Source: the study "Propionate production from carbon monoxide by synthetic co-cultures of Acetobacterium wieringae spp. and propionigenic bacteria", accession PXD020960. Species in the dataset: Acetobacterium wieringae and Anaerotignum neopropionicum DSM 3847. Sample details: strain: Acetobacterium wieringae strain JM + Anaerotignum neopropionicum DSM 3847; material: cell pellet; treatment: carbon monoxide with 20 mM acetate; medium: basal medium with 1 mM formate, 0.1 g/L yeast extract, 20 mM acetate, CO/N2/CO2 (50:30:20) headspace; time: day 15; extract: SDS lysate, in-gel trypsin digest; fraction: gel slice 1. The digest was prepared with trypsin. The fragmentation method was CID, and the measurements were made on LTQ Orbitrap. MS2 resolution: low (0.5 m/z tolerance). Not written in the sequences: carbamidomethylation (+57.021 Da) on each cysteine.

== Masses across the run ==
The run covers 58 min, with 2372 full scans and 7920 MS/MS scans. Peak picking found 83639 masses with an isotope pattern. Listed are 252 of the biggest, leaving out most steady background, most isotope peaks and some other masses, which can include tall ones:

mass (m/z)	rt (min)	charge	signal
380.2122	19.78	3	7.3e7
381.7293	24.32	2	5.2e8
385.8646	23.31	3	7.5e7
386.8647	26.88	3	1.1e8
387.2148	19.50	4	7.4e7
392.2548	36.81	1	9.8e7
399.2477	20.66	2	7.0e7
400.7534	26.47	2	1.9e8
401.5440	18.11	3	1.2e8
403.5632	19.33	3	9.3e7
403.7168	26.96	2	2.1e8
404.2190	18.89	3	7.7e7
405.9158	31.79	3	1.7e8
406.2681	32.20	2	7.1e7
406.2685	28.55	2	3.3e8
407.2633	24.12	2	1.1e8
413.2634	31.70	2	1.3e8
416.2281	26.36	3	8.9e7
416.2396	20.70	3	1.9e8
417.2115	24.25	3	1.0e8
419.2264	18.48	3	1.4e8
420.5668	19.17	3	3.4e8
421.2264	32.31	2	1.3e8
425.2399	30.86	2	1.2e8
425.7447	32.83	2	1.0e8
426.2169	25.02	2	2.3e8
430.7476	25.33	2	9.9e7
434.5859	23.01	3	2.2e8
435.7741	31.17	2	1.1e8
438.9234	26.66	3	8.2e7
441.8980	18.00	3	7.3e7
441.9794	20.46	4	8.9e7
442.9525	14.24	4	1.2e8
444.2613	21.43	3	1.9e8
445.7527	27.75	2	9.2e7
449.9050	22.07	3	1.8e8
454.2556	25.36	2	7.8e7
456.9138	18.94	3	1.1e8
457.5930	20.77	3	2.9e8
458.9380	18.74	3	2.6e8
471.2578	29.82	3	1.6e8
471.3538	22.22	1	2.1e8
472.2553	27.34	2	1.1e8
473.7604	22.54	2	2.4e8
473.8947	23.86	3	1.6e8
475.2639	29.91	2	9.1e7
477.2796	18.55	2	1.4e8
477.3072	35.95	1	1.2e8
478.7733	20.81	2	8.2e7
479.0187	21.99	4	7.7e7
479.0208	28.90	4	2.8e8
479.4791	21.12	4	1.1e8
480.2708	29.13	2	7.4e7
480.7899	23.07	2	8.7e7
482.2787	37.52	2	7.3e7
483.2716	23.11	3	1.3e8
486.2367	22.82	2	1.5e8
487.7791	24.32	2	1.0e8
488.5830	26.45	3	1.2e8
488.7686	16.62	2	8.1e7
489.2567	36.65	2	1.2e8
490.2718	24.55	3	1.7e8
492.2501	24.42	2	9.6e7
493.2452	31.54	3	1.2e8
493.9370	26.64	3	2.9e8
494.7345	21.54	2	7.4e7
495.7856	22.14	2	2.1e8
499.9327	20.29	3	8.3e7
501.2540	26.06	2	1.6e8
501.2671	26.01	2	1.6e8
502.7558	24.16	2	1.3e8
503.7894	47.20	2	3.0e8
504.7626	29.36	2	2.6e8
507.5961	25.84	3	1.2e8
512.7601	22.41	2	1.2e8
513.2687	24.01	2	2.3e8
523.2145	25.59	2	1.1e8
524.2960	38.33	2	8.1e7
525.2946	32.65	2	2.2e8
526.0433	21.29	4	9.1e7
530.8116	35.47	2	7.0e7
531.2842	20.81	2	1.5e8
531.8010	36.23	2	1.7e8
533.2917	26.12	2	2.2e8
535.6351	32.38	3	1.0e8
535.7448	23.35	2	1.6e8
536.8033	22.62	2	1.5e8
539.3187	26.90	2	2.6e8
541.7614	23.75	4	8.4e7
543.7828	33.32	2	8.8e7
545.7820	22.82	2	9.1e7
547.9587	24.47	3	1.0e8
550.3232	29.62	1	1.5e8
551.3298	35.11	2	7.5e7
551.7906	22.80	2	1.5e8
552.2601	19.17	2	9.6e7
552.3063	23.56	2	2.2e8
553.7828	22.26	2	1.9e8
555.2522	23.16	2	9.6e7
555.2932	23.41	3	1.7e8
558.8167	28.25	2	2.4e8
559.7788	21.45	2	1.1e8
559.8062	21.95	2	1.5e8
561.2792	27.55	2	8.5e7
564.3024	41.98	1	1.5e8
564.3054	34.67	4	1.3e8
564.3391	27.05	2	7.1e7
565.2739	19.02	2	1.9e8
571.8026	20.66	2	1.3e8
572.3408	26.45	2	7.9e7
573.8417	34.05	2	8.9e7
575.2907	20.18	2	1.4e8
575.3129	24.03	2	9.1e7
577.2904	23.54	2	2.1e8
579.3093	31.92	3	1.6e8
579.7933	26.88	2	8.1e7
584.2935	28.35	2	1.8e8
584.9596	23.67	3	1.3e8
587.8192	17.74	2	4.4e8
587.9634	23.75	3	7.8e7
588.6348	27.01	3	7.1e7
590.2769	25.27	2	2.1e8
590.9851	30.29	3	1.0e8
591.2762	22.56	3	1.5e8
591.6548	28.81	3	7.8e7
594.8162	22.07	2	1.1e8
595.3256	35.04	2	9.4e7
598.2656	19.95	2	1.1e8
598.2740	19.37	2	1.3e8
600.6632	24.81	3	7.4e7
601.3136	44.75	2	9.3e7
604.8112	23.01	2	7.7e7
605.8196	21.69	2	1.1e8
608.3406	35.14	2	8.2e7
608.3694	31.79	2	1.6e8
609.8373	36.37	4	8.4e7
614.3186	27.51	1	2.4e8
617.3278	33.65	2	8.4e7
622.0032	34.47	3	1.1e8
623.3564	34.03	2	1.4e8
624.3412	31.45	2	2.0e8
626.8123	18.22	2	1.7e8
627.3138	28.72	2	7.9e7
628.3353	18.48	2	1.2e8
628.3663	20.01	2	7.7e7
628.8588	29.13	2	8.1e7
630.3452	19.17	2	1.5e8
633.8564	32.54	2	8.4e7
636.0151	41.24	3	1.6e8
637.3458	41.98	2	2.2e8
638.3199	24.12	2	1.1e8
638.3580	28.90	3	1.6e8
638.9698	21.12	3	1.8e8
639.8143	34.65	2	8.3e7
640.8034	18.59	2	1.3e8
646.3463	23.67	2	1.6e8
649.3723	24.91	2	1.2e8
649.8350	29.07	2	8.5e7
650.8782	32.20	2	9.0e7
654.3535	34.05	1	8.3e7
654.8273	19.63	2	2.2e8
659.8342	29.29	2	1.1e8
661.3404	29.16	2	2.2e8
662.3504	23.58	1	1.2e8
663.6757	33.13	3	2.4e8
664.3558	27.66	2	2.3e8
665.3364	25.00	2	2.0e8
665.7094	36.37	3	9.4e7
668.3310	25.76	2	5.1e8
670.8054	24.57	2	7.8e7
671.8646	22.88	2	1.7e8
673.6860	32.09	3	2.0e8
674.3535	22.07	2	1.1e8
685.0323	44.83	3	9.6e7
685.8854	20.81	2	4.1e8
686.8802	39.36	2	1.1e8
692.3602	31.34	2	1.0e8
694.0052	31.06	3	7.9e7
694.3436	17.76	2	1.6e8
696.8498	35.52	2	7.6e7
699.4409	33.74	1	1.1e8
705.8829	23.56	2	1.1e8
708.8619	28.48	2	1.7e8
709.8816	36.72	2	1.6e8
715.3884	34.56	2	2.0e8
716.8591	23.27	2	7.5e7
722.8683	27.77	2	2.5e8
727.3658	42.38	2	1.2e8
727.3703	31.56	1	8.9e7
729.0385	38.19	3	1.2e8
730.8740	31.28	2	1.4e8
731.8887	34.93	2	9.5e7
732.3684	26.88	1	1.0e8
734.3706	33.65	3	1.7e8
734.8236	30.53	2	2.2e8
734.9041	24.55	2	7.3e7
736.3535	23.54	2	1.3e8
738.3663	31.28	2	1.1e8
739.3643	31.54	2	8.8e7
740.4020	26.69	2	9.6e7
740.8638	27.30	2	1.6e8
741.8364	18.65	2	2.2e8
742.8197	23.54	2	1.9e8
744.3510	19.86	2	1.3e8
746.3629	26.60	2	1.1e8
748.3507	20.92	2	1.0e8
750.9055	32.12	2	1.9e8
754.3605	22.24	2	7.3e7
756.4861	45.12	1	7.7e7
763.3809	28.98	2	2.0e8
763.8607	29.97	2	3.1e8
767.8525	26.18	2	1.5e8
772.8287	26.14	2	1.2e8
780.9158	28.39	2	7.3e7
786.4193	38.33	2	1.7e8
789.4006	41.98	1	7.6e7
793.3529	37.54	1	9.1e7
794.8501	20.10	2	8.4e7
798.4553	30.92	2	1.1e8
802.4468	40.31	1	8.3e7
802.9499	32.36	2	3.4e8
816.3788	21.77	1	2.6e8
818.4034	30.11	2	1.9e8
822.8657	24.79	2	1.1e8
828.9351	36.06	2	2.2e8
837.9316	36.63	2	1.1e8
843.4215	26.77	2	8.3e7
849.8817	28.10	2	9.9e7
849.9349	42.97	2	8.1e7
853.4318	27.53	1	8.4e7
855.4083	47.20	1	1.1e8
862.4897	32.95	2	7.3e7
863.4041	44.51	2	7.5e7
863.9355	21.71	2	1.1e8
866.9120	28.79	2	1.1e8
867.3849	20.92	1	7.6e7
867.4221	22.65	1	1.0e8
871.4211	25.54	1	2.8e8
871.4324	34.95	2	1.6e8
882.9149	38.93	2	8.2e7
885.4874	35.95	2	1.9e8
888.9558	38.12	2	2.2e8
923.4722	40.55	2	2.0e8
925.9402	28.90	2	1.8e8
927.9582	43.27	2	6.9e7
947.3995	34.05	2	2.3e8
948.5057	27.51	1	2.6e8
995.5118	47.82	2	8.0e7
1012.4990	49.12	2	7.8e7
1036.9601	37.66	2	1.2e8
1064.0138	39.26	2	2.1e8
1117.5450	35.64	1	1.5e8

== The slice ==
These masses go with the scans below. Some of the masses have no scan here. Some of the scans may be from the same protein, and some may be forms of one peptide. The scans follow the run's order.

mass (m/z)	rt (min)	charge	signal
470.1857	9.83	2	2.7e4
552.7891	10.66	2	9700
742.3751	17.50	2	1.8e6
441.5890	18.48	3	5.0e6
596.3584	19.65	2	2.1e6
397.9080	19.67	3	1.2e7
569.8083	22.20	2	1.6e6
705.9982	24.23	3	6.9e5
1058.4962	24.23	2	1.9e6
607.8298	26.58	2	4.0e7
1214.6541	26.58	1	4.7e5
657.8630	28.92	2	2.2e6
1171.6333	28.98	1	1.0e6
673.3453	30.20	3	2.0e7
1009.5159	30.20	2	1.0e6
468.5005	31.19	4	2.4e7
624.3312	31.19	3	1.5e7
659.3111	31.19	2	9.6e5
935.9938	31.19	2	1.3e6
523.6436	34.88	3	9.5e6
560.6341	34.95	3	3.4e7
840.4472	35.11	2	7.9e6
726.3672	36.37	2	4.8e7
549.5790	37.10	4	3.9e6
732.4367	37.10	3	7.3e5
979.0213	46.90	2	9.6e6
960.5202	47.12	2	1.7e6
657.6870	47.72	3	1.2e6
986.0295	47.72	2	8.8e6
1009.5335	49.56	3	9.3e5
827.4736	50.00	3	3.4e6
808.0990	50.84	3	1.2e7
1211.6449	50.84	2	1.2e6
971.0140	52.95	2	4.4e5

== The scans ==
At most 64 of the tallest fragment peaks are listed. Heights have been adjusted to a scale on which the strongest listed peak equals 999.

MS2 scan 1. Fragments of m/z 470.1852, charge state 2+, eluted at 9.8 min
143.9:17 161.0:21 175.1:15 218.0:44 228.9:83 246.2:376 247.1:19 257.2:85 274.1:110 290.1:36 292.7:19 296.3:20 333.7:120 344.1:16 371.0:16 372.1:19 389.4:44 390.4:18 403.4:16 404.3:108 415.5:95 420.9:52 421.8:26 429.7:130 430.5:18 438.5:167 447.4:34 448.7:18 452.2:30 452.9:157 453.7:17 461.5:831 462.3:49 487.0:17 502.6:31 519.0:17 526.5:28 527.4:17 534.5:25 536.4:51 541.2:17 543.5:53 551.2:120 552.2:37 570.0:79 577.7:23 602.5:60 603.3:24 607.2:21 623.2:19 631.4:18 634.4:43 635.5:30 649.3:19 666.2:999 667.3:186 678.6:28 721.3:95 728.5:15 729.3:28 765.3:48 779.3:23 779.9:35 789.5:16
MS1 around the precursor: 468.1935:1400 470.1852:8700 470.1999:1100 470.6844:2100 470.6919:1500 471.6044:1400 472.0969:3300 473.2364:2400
Plausible peptides:
- CIDM[Oxidation]NDR: 0.99
Matched peaks: 290.1 is y2, 404.3 is y3, 551.2 is y4, 666.2 is y5, 333.7 is y5++, 779.3 is y6, 274.1 is b2, 765.3 is b6, 246.2 is a2, 461.5 is prec-H2O++, 552.2 is y4 isotope, 667.3 is y5 isotope

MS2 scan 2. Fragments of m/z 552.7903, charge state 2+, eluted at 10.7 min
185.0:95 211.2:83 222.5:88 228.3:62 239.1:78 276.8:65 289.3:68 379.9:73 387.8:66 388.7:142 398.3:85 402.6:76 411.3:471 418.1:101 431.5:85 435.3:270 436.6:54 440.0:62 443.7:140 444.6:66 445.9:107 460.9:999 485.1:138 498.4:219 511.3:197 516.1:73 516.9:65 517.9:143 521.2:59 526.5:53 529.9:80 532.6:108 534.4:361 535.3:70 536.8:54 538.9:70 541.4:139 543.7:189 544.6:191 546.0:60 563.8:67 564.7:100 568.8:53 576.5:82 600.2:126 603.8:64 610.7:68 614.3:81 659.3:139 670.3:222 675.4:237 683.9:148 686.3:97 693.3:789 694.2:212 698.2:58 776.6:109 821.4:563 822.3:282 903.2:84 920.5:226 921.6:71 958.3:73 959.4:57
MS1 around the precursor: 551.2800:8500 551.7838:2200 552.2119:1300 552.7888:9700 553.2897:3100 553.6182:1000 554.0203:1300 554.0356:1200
Plausible peptides:
- ALVKEECQK: 0.99
Matched peaks: 435.3 is y3, 693.3 is y5, 821.4 is y6, 411.3 is y6++, 920.5 is y7, 460.9 is y7++, 541.4 is b5, 670.3 is b6, 675.4 is y5-H2O, 543.7 is prec-H2O++, 694.2 is y5 isotope, 822.3 is y6 isotope, 921.6 is y7 isotope

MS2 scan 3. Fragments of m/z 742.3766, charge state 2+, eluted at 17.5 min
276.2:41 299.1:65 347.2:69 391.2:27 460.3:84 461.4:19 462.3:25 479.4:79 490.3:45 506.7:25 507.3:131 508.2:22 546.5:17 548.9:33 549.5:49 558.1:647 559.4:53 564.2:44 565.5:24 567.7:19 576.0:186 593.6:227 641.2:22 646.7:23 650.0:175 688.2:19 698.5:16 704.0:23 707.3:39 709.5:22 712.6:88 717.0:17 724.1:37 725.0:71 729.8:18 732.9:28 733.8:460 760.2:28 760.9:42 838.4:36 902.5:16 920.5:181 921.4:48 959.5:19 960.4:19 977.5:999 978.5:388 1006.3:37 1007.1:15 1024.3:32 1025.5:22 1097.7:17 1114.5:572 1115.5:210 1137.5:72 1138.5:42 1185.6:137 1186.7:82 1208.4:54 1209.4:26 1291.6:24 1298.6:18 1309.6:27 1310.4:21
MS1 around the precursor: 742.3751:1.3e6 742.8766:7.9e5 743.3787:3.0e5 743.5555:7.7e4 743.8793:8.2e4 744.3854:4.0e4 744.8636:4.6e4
Plausible peptides:
- ANIAHGCNSVIATR: 0.70
- ANIAHGCNSVLATR: 0.25
The sequence fits with Ile and with Leu.
Matched peaks, taking the likeliest candidate: 276.2 is y2, 347.2 is y3, 460.3 is y4, 559.4 is y5, 920.5 is y8, 977.5 is y9, 1114.5 is y10, 558.1 is y10++, 1185.6 is y11, 593.6 is y11++, 650.0 is y12++, 299.1 is b3, 507.3 is b5, 564.2 is b6, 838.4 is b8, 1024.3 is b10, 1137.5 is b11, 1309.6 is b13, 959.5 is y9-H2O, 490.3 is b5-NH3, 707.3 is b7-NH3, 1291.6 is b13-H2O, 479.4 is a5, 733.8 is prec-H2O++, 461.4 is y4 isotope, 508.2 is b5 isotope, 921.4 is y8 isotope, 978.5 is y9 isotope, 1115.5 is y10 isotope, 1138.5 is b11 isotope, 1186.7 is y11 isotope, 1310.4 is b13 isotope

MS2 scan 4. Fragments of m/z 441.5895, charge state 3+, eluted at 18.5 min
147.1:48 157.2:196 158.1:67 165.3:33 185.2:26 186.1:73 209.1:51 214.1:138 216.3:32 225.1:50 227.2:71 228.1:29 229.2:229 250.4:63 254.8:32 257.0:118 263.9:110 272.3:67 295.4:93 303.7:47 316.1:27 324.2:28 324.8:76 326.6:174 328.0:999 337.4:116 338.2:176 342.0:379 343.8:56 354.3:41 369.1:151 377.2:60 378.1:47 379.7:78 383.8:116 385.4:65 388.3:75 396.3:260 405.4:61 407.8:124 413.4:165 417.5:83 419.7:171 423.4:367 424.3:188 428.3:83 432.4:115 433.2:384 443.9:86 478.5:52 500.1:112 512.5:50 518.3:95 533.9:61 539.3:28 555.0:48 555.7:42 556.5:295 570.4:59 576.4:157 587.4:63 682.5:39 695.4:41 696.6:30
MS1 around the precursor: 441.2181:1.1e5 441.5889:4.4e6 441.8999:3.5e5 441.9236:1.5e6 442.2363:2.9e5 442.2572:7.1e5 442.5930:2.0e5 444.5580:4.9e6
Plausible peptides: none found

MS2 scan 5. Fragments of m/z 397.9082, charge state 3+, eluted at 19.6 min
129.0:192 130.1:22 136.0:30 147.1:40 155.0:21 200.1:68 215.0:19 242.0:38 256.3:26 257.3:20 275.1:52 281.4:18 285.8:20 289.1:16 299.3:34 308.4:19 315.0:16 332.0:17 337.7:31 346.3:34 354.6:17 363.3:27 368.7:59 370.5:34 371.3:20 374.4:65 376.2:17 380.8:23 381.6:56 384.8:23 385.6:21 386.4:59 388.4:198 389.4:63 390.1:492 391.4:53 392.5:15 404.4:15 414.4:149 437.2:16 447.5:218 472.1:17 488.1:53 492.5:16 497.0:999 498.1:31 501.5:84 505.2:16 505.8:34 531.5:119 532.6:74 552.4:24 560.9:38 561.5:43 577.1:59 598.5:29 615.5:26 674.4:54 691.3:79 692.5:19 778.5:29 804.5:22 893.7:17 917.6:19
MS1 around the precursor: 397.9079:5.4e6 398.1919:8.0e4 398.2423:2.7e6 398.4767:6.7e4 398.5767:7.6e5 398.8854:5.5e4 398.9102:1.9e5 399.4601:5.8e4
Plausible peptides:
- AKVDYNLLKK: 0.99
Matched peaks: 147.1 is y1, 275.1 is y2, 388.4 is y3, 501.5 is y4, 615.5 is y5, 778.5 is y6, 390.1 is y6++, 447.5 is y7++, 497.0 is y8++, 560.9 is y9++, 200.1 is b2, 299.3 is b3, 414.4 is b4, 577.1 is b5, 691.3 is b6, 346.3 is b6++, 804.5 is b7, 129.0 is y1-H2O, 136.0 is immonium Y, 389.4 is y3 isotope

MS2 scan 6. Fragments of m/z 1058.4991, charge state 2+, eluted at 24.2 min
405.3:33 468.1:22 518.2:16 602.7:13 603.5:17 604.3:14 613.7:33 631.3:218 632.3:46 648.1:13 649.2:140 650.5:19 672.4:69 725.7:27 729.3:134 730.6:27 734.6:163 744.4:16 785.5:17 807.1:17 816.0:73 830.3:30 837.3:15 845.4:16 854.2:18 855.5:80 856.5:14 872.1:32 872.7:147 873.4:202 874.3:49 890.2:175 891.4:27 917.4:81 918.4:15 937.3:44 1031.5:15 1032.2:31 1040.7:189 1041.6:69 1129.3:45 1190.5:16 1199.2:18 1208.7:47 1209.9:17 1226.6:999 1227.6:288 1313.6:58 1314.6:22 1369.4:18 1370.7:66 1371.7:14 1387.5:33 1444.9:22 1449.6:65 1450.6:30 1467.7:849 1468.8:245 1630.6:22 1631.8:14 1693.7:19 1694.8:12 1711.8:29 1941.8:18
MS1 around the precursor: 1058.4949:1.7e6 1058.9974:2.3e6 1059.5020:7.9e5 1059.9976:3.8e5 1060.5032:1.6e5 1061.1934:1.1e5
Plausible peptides:
- EIENYPGSPPDSTGPGLTER: 0.99
Matched peaks: 405.3 is y3, 672.4 is y6, 729.3 is y7, 830.3 is y8, 917.4 is y9, 1226.6 is y12, 613.7 is y12++, 1313.6 is y13, 1467.7 is y15, 734.6 is y15++, 1630.6 is y16, 816.0 is y16++, 872.7 is y17++, 937.3 is y18++, 649.2 is b5, 890.2 is b8, 1387.5 is b13, 1711.8 is b17, 1208.7 is y12-H2O, 1449.6 is y15-H2O, 468.1 is b4-H2O, 631.3 is b5-H2O, 1693.7 is b17-H2O, 891.4 is b8 isotope, 918.4 is y9 isotope, 1209.9 is y12-H2O isotope, 1227.6 is y12 isotope, 1314.6 is y13 isotope, 1468.8 is y15 isotope, 1631.8 is y16 isotope

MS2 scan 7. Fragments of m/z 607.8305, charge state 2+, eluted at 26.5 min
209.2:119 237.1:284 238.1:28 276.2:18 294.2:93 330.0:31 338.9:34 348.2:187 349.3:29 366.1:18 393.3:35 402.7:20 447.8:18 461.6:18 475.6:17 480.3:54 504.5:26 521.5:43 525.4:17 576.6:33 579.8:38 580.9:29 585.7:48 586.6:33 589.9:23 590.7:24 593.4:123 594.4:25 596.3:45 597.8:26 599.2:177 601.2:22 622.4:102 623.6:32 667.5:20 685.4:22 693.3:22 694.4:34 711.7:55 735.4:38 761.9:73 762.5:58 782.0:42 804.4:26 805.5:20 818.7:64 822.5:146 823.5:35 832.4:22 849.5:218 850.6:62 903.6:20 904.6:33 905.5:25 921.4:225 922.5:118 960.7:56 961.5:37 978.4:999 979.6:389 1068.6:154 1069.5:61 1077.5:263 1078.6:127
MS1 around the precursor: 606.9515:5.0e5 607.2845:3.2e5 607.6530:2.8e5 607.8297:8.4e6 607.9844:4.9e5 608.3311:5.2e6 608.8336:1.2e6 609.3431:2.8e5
Plausible peptides:
- HVENITQVFK: 0.99
Matched peaks: 294.2 is y2, 393.3 is y3, 622.4 is y5, 735.4 is y6, 849.5 is y7, 978.4 is y8, 1077.5 is y9, 237.1 is b2, 480.3 is b4, 593.4 is b5, 694.4 is b6, 822.5 is b7, 921.4 is b8, 1068.6 is b9, 276.2 is y2-H2O, 832.4 is y7-NH3, 348.2 is b3-H2O, 804.4 is b7-H2O, 209.2 is a2, 599.2 is prec-H2O++, 594.4 is b5 isotope, 623.6 is y5 isotope, 823.5 is b7 isotope, 850.6 is y7 isotope, 922.5 is b8 isotope, 979.6 is y8 isotope, 1069.5 is b9 isotope, 1078.6 is y9 isotope

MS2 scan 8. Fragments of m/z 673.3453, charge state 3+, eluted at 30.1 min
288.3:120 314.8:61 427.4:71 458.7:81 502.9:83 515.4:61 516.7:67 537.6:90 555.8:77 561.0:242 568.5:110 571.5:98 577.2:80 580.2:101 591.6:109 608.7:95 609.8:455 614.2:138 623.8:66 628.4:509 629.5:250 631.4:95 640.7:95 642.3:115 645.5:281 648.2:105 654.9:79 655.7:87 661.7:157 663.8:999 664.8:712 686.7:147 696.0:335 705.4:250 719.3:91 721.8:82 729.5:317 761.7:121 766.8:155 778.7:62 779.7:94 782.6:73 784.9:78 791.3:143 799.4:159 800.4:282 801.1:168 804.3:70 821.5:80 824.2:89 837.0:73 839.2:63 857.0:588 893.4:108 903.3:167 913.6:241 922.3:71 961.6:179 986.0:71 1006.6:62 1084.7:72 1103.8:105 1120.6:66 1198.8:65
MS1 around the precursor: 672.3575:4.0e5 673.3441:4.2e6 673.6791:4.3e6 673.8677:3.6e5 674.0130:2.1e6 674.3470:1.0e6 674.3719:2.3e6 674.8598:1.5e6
Plausible peptides:
- GFKSDIEIAQEATPQDIR: 0.90
Matched peaks: 288.3 is y2, 628.4 is y5, 314.8 is y5++, 729.5 is y6, 800.4 is y7, 961.6 is b9, 609.8 is b11++, 645.5 is b12++, 696.0 is b13++, 782.6 is y7-H2O, 631.4 is b6-NH3, 857.0 is b16-H2O++, 913.6 is b17-H2O++, 629.5 is y5 isotope

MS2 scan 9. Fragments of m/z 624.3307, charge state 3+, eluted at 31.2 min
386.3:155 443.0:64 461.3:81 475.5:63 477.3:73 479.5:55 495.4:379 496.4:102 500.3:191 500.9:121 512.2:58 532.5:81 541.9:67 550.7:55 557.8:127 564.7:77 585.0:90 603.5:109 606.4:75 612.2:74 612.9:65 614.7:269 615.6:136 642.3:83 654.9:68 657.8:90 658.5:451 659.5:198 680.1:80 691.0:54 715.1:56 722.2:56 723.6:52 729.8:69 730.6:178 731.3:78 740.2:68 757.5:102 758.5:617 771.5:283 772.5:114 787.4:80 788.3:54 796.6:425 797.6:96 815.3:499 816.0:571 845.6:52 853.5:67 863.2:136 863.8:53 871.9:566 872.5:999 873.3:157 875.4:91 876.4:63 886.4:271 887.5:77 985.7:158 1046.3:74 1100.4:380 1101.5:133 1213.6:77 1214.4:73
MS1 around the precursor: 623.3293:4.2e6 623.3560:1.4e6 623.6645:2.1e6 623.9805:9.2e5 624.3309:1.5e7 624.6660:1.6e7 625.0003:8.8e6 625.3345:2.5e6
Plausible peptides:
- KLGLTEDDLDLYGKYK: 0.99
Matched peaks: 495.4 is y4, 658.5 is y5, 771.5 is y6, 386.3 is y6++, 886.4 is y7, 500.3 is y8++, 557.8 is y9++, 730.6 is y12++, 815.3 is y14++, 871.9 is y15++, 642.3 is b6, 757.5 is b7, 985.7 is b9, 1100.4 is b10, 550.7 is b10++, 1213.6 is b11, 477.3 is y4-H2O, 680.1 is y11++ or b12-H2O++, 863.2 is b15++ or y15-H2O++, 659.5 is y5 isotope, 772.5 is y6 isotope, 887.5 is y7 isotope, 1101.5 is b10 isotope, 1214.4 is b11 isotope

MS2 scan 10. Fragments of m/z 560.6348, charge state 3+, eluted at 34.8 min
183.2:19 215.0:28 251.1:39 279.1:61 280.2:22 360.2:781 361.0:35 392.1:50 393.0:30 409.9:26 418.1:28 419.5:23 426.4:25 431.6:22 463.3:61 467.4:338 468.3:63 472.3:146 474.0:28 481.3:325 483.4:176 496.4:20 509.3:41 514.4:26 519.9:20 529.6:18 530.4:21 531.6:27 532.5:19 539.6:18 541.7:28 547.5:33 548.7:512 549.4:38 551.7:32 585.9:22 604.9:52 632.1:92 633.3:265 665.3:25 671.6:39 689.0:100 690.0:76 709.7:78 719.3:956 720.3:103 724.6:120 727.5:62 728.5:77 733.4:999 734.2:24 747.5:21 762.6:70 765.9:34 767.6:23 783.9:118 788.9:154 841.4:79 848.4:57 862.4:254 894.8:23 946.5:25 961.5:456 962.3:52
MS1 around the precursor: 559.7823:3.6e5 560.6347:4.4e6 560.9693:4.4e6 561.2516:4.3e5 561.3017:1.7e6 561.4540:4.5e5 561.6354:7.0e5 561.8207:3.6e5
Plausible peptides:
- LTSLGFDKVPICMAK: 0.99
Matched peaks: 509.3 is y4, 719.3 is y6, 360.2 is y6++, 409.9 is y7++, 946.5 is y8, 474.0 is y8++, 604.9 is y10++, 633.3 is y11++, 733.4 is y13++, 783.9 is y14++, 215.0 is b2, 472.3 is b5, 862.4 is b8, 431.6 is b8++, 961.5 is b9, 481.3 is b9++, 767.6 is b14++, 724.6 is y13-H2O++, 483.4 is y13-H2O+++, 720.3 is y6 isotope, 962.3 is b9 isotope

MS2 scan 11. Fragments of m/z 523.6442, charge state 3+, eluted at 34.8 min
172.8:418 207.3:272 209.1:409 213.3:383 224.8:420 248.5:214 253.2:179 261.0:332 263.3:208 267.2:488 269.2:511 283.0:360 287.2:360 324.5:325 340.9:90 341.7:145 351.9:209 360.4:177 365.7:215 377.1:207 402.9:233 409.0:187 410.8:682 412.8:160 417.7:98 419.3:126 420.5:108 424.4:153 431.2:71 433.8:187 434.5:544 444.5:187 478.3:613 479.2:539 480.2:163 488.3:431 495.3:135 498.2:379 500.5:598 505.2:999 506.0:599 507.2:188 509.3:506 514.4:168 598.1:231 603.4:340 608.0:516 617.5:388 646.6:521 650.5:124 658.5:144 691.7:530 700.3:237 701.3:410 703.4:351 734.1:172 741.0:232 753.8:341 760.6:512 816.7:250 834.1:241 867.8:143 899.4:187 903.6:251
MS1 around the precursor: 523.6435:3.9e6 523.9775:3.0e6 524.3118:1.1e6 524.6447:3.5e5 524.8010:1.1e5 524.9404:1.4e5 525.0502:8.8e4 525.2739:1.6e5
Plausible peptides:
- VALREPSLGPVFGVK: 0.50
Matched peaks: 646.6 is y6, 703.4 is y7, 816.7 is y8, 409.0 is y8++, 903.6 is y9, 700.3 is y13++, 377.1 is b7++, 433.8 is b8++

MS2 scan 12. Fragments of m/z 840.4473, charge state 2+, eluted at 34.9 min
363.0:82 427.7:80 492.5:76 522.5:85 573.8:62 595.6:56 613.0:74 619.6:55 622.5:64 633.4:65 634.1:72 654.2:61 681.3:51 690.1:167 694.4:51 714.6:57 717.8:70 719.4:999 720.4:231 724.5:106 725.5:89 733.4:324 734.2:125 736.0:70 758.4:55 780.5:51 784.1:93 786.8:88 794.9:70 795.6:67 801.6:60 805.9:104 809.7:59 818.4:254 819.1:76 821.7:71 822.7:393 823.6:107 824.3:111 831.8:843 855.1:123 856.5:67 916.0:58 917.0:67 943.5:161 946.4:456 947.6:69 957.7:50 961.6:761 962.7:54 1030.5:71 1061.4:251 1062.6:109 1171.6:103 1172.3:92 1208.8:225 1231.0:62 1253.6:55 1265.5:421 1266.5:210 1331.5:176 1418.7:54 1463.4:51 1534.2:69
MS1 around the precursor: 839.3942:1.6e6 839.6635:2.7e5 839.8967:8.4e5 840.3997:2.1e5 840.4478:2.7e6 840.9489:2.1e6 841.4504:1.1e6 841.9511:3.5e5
Same neutral mass as scan 10, in a different charge state and at about the same time. The peaks in common include scan 10's b9, y6, y8, y11++, y13++ and y14++.
Plausible peptides:
- LTSLGFDKVPICMAK: 0.99
Matched peaks: 719.4 is y6, 818.4 is y7, 946.4 is y8, 1061.4 is y9, 1208.8 is y10, 1265.5 is y11, 633.4 is y11++, 690.1 is y12++, 733.4 is y13++, 784.1 is y14++, 961.6 is b9, 1171.6 is b11, 1331.5 is b12, 724.5 is y13-H2O++, 943.5 is b9-H2O, 1030.5 is a10, 831.8 is prec-H2O++, 720.4 is y6 isotope, 947.6 is y8 isotope, 962.7 is b9 isotope, 1062.6 is y9 isotope, 1266.5 is y11 isotope

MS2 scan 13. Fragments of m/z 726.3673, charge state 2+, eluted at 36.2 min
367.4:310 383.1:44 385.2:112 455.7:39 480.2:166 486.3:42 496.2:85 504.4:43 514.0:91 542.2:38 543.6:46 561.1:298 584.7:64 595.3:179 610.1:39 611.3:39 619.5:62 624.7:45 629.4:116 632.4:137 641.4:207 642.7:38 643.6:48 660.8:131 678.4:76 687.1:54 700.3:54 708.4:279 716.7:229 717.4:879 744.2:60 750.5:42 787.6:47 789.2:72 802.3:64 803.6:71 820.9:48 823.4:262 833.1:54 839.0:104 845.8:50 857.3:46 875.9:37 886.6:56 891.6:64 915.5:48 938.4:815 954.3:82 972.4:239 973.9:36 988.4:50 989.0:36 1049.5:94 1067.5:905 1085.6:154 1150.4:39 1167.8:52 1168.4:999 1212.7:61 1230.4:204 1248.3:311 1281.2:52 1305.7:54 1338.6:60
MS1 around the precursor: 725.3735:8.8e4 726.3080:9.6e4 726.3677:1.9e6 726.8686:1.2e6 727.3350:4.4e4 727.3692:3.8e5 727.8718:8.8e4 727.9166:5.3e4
Plausible peptides:
- LGLTEDDLDLYGK: 0.99
Matched peaks: 480.2 is y4, 595.3 is y5, 708.4 is y6, 823.4 is y7, 938.4 is y8, 1067.5 is y9, 1168.4 is y10, 584.7 is y10++, 641.4 is y11++, 1338.6 is y12, 385.2 is b4, 629.4 is b6, 744.2 is b7, 857.3 is b8, 972.4 is b9, 1085.6 is b10, 1305.7 is b12, 1049.5 is y9-H2O, 632.4 is y11-H2O++, 660.8 is y12-H2O++, 496.2 is b5-H2O, 611.3 is b6-H2O, 954.3 is b9-H2O, 486.3 is a5, 367.4 is y3 or b4-H2O, 717.4 is prec-H2O++

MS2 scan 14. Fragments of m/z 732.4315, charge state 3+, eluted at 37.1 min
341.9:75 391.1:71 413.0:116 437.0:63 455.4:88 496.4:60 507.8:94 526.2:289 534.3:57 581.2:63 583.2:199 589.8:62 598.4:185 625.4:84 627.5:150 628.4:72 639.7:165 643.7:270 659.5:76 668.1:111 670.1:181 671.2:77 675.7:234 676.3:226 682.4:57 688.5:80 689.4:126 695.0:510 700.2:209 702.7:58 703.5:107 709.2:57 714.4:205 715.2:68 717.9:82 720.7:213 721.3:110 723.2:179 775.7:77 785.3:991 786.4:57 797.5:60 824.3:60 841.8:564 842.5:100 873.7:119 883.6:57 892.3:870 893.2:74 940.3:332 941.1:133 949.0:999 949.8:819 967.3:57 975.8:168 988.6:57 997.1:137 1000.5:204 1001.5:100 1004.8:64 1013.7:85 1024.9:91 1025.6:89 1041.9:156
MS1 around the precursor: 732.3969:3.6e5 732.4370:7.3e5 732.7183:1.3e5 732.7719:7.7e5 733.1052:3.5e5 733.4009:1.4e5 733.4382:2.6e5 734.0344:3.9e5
Plausible peptides:
- IGKNTLVALREPSLGPVFGVK: 0.90
Matched peaks: 703.5 is y7, 1000.5 is y10, 643.7 is y12++, 700.2 is y13++, 785.3 is y15++, 841.8 is y16++, 892.3 is y17++, 949.0 is y18++, 1041.9 is y20++, 695.0 is y20+++, 627.5 is b6, 797.5 is b8, 598.4 is b11++, 775.7 is b15++, 824.3 is b16++, 873.7 is b17++, 975.8 is b19++, 496.4 is b5-H2O, 1001.5 is y10 isotope

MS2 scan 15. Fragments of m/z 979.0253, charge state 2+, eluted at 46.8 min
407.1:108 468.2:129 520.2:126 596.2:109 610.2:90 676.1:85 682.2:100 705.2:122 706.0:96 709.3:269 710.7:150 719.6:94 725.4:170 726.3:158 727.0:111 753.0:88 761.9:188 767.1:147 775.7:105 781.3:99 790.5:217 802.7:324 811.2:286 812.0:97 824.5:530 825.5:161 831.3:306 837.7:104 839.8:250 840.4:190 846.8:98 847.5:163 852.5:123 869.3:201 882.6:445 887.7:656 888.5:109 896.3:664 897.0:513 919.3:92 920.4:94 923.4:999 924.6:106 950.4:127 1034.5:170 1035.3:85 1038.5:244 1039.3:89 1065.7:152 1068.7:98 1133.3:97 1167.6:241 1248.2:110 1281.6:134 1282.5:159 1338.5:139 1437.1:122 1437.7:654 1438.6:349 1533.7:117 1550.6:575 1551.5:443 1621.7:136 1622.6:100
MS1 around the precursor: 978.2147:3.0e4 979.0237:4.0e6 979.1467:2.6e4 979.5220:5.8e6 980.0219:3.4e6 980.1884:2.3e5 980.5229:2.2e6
Plausible peptides:
- VPAAEKIDVDENGVIAGLF: 0.90
Matched peaks: 407.1 is y4, 520.2 is y5, 790.5 is y8, 1034.5 is y10, 468.2 is b5, 596.2 is b6, 709.3 is b7, 824.5 is b8, 923.4 is b9, 1038.5 is b10, 1167.6 is b11, 1281.6 is b12, 1338.5 is b13, 1437.7 is b14, 719.6 is b14++, 1621.7 is b16, 1533.7 is b15-NH3, 825.5 is b8 isotope, 924.6 is b9 isotope, 1035.3 is y10 isotope, 1039.3 is b10 isotope, 1438.6 is b14 isotope, 1622.6 is b16 isotope

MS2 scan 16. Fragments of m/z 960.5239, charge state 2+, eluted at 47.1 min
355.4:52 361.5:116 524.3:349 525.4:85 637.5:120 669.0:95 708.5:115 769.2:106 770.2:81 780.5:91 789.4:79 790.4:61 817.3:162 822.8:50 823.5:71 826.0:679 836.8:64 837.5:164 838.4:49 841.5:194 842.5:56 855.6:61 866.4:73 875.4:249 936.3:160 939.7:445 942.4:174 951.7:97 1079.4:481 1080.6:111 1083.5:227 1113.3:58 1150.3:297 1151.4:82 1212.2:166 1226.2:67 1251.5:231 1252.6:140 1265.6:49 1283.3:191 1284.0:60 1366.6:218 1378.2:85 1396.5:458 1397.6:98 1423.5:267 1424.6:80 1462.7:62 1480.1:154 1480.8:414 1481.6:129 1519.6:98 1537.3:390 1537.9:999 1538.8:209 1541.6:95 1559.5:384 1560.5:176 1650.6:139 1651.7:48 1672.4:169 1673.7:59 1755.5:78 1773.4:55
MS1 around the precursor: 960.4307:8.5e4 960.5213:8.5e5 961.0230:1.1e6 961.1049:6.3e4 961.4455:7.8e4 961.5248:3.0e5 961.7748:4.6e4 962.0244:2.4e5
Plausible peptides:
- VAVIGGGDTALEEALYLTK: 0.99
Matched peaks: 524.3 is y4, 708.5 is y6, 837.5 is y7, 1079.4 is y9, 1150.3 is y10, 1251.5 is y11, 1366.6 is y12, 1423.5 is y13, 1480.8 is y14, 1537.9 is y15, 769.2 is y15++, 1650.6 is y16, 826.0 is y16++, 875.4 is y17++, 669.0 is b8, 841.5 is b10, 1083.5 is b12, 1212.2 is b13, 1283.3 is b14, 1396.5 is b15, 1559.5 is b16, 1462.7 is y14-H2O, 1519.6 is y15-H2O, 866.4 is y17-H2O++, 936.3 is b11-H2O, 1265.6 is b14-H2O, 1541.6 is b16-H2O, 1755.5 is b18-H2O, 951.7 is prec-H2O++, 525.4 is y4 isotope, 838.4 is y7 isotope, 842.5 is b10 isotope, 1151.4 is y10 isotope, 1252.6 is y11 isotope, 1397.6 is b15 isotope, 1424.6 is y13 isotope, 1481.6 is y14 isotope, 1538.8 is y15 isotope, 1560.5 is b16 isotope, 1651.7 is y16 isotope

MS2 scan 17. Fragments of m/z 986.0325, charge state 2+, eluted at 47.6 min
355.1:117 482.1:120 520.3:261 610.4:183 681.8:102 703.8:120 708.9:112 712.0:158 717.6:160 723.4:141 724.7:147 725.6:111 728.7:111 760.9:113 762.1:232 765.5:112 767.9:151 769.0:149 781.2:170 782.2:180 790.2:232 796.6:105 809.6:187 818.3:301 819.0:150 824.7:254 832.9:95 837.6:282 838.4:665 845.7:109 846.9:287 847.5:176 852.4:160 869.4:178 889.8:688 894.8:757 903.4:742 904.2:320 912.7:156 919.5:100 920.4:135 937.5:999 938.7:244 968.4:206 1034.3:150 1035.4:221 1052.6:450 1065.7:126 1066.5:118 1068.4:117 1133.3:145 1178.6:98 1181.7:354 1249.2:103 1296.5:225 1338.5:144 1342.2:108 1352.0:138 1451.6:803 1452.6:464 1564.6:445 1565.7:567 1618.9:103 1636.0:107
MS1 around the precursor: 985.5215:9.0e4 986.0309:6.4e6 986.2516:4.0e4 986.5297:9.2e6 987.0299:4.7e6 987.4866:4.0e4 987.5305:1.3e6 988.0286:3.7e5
Plausible peptides:
- IPAAEKIDVDENGVIAGLF: 0.99
Matched peaks: 520.3 is y5, 790.2 is y8, 1034.3 is y10, 1618.9 is y15, 845.7 is y16++, 482.1 is b5, 610.4 is b6, 723.4 is b7, 838.4 is b8, 937.5 is b9, 1052.6 is b10, 1181.7 is b11, 1451.6 is b14, 1564.6 is b15, 818.3 is b16++, 903.4 is b18++, 1035.4 is b10-NH3, 919.5 is y9 or b9-H2O, 920.4 is b9-NH3 or y18-H2O++, 1452.6 is b14 isotope

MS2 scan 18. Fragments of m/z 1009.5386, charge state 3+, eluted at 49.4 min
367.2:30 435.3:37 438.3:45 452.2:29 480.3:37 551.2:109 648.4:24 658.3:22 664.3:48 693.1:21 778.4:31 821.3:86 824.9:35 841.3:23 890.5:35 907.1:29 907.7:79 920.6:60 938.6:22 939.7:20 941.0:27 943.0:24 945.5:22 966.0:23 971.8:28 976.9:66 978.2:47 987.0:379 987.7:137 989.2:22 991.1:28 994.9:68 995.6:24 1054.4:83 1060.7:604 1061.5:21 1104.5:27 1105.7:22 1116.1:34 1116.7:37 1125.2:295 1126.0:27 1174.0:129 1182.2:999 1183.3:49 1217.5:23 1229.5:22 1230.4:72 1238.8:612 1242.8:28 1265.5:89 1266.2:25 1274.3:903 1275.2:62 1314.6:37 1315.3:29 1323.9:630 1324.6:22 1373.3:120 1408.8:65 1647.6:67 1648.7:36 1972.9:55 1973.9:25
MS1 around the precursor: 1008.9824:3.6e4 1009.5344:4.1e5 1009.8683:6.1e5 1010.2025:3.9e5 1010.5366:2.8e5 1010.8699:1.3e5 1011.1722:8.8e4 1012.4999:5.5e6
Plausible peptides:
- LPAVVAINEFPLDTEAELALVKEECQK: 0.90
Matched peaks: 693.1 is y5, 821.3 is y6, 1104.5 is y9, 1217.5 is y10, 1647.6 is y14, 938.6 is y16++, 1972.9 is y17, 987.0 is y17++, 1060.7 is y18++, 1125.2 is y19++, 1182.2 is y20++, 1238.8 is y21++, 1274.3 is y22++, 1323.9 is y23++, 1373.3 is y24++, 1408.8 is y25++, 480.3 is b5, 551.2 is b6, 664.3 is b7, 778.4 is b8, 1054.4 is b10, 1116.1 is y19-H2O++, 1174.0 is y20-NH3++, 1229.5 is y21-H2O++, 1314.6 is y23-H2O++, 452.2 is a5, 1265.5 is y22-NH3++ or y22-H2O++, 1648.7 is y14 isotope, 1973.9 is y17 isotope

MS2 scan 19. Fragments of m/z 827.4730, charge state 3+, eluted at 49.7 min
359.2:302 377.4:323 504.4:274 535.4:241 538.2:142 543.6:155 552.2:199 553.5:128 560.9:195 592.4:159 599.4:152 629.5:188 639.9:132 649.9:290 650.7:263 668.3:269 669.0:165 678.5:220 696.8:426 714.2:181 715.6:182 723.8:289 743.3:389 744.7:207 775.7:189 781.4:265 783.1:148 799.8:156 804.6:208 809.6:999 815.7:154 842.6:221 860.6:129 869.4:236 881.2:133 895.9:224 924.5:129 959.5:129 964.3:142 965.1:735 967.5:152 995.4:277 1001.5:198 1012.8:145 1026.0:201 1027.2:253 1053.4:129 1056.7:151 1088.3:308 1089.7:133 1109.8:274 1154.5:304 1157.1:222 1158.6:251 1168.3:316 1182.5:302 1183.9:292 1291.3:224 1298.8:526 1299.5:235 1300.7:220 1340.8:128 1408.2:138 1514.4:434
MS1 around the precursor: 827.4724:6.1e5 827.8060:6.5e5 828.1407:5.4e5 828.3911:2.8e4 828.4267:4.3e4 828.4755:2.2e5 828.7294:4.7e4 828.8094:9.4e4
Plausible peptides:
- KLPAVVAINEFPLDTEAELALVK: 0.65
Matched peaks: 359.2 is y3, 743.3 is y7, 1088.3 is y10, 1298.8 is y12, 649.9 is y12++, 723.8 is y13++, 1182.5 is b11, 696.8 is b13++, 869.4 is b16++, 1026.0 is b19++, 895.9 is b17-H2O++, 1158.6 is b22-H2O++

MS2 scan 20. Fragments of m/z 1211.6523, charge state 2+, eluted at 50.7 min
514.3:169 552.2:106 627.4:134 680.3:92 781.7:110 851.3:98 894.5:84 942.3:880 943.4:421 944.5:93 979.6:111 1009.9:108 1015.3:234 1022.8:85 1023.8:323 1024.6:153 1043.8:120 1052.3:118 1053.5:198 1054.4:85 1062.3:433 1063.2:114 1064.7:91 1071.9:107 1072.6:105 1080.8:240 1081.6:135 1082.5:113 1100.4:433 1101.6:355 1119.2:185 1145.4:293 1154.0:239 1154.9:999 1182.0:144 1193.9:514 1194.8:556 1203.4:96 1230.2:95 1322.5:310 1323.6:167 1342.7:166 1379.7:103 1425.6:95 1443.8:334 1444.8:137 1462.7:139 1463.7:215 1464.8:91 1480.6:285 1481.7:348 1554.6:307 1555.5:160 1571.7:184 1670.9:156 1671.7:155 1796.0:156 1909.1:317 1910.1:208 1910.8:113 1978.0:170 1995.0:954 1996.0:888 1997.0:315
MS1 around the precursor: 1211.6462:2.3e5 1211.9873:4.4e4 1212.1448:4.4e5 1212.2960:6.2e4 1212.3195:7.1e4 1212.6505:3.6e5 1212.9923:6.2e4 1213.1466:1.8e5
Plausible peptides:
- DALKPNLVQTLEGTPAFIHGGPF: 0.90
Matched peaks: 514.3 is y5, 627.4 is y6, 942.3 is y9, 1100.4 is y11, 1342.7 is y13, 1443.8 is y14, 1571.7 is y15, 1670.9 is y16, 1995.0 is y19, 1062.3 is y20++, 1154.0 is y22++, 851.3 is b8, 979.6 is b9, 1379.7 is b13, 1480.6 is b14, 1796.0 is b17, 1909.1 is b18, 1023.8 is b19++, 1978.0 is y19-NH3, 1462.7 is b14-H2O, 1463.7 is b14-NH3, 1080.8 is b10 or b21++, 943.4 is y9 isotope, 1101.6 is y11 isotope, 1444.8 is y14 isotope, 1464.8 is b14-NH3 isotope, 1910.1 is b18 isotope, 1996.0 is y19 isotope

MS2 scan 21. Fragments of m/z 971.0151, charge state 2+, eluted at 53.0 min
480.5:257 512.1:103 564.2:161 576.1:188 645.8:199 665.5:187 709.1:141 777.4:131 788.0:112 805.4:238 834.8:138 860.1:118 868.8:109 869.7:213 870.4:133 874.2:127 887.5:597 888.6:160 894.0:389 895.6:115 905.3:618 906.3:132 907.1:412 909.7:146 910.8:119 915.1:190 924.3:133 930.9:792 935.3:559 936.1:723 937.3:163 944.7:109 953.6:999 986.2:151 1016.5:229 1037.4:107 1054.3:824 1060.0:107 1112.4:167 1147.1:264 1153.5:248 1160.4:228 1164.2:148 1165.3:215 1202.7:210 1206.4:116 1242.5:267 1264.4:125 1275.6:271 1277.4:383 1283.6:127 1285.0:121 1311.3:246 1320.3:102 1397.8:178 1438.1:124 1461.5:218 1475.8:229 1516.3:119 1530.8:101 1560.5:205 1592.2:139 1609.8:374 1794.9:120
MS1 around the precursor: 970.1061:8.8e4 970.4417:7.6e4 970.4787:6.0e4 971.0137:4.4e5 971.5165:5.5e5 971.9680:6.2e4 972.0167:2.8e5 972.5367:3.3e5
Plausible peptides:
- LPAVVAINEFPLDTEAEL: 0.90
Matched peaks: 887.5 is y8, 1277.4 is y11, 1461.5 is y13, 1560.5 is y14, 907.1 is b9, 1054.3 is b10, 1264.4 is b12, 1609.8 is b15, 1037.4 is b10-NH3, 888.6 is y8 isotope

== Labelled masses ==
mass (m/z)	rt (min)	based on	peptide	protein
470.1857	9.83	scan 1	CIDM[Oxidation]NDR	fhs
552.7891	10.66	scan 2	ALVKEECQK	fhs
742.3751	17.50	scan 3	ANIAHGCNSVIATR (I or L uncertain)	fhs
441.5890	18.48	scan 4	unknown	-
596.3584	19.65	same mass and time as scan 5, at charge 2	AKVDYNLLKK	fhs
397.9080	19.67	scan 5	AKVDYNLLKK	fhs
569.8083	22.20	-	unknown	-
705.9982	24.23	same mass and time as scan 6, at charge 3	EIENYPGSPPDSTGPGLTER	trxB
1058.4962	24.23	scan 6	EIENYPGSPPDSTGPGLTER	trxB
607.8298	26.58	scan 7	HVENITQVFK	fhs
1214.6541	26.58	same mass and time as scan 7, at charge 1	HVENITQVFK	fhs
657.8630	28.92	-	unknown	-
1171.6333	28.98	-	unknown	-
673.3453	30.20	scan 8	GFKSDIEIAQEATPQDIR	fhs
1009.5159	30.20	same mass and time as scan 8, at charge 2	GFKSDIEIAQEATPQDIR	fhs
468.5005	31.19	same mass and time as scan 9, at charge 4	KLGLTEDDLDLYGKYK	fhs
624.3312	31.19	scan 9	KLGLTEDDLDLYGKYK	fhs
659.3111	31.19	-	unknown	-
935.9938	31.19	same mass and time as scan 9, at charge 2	KLGLTEDDLDLYGKYK	fhs
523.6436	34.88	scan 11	VALREPSLGPVFGVK (only a guess)	fhs, if the peptide is right
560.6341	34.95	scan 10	LTSLGFDKVPICMAK	fhs
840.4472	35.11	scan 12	LTSLGFDKVPICMAK	fhs
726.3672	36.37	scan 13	LGLTEDDLDLYGK	fhs
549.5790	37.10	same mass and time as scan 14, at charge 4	IGKNTLVALREPSLGPVFGVK	fhs
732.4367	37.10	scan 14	IGKNTLVALREPSLGPVFGVK	fhs
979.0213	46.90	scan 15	VPAAEKIDVDENGVIAGLF	fhs
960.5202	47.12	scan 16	VAVIGGGDTALEEALYLTK	trxB
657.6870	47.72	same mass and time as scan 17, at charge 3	IPAAEKIDVDENGVIAGLF	a variant or close relative of fhs
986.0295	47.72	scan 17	IPAAEKIDVDENGVIAGLF	a variant or close relative of fhs
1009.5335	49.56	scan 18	LPAVVAINEFPLDTEAELALVKEECQK	fhs
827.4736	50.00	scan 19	KLPAVVAINEFPLDTEAELALVK (uncertain)	fhs, if the peptide is right
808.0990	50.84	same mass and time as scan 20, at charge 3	DALKPNLVQTLEGTPAFIHGGPF	fhs
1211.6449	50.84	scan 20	DALKPNLVQTLEGTPAFIHGGPF	fhs
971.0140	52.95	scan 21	LPAVVAINEFPLDTEAEL	fhs

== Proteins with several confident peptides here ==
- Scans 1, 2, 3, 5, 7, 8, 9, 10, 12, 13, 14, 15, 17, 18, 20 and 21: 15 peptides of Formate--tetrahydrofolate ligase (fhs, A0ABY6HCB1, Acetobacterium wieringae) or of its close relatives. Scans 11 and 19 may belong here too.
- Scans 6 and 16: 2 peptides of Thioredoxin reductase (trxB, A0ABY6HH66, Acetobacterium wieringae). These scans cover residues 45-64 and 145-163 of its 305 residues.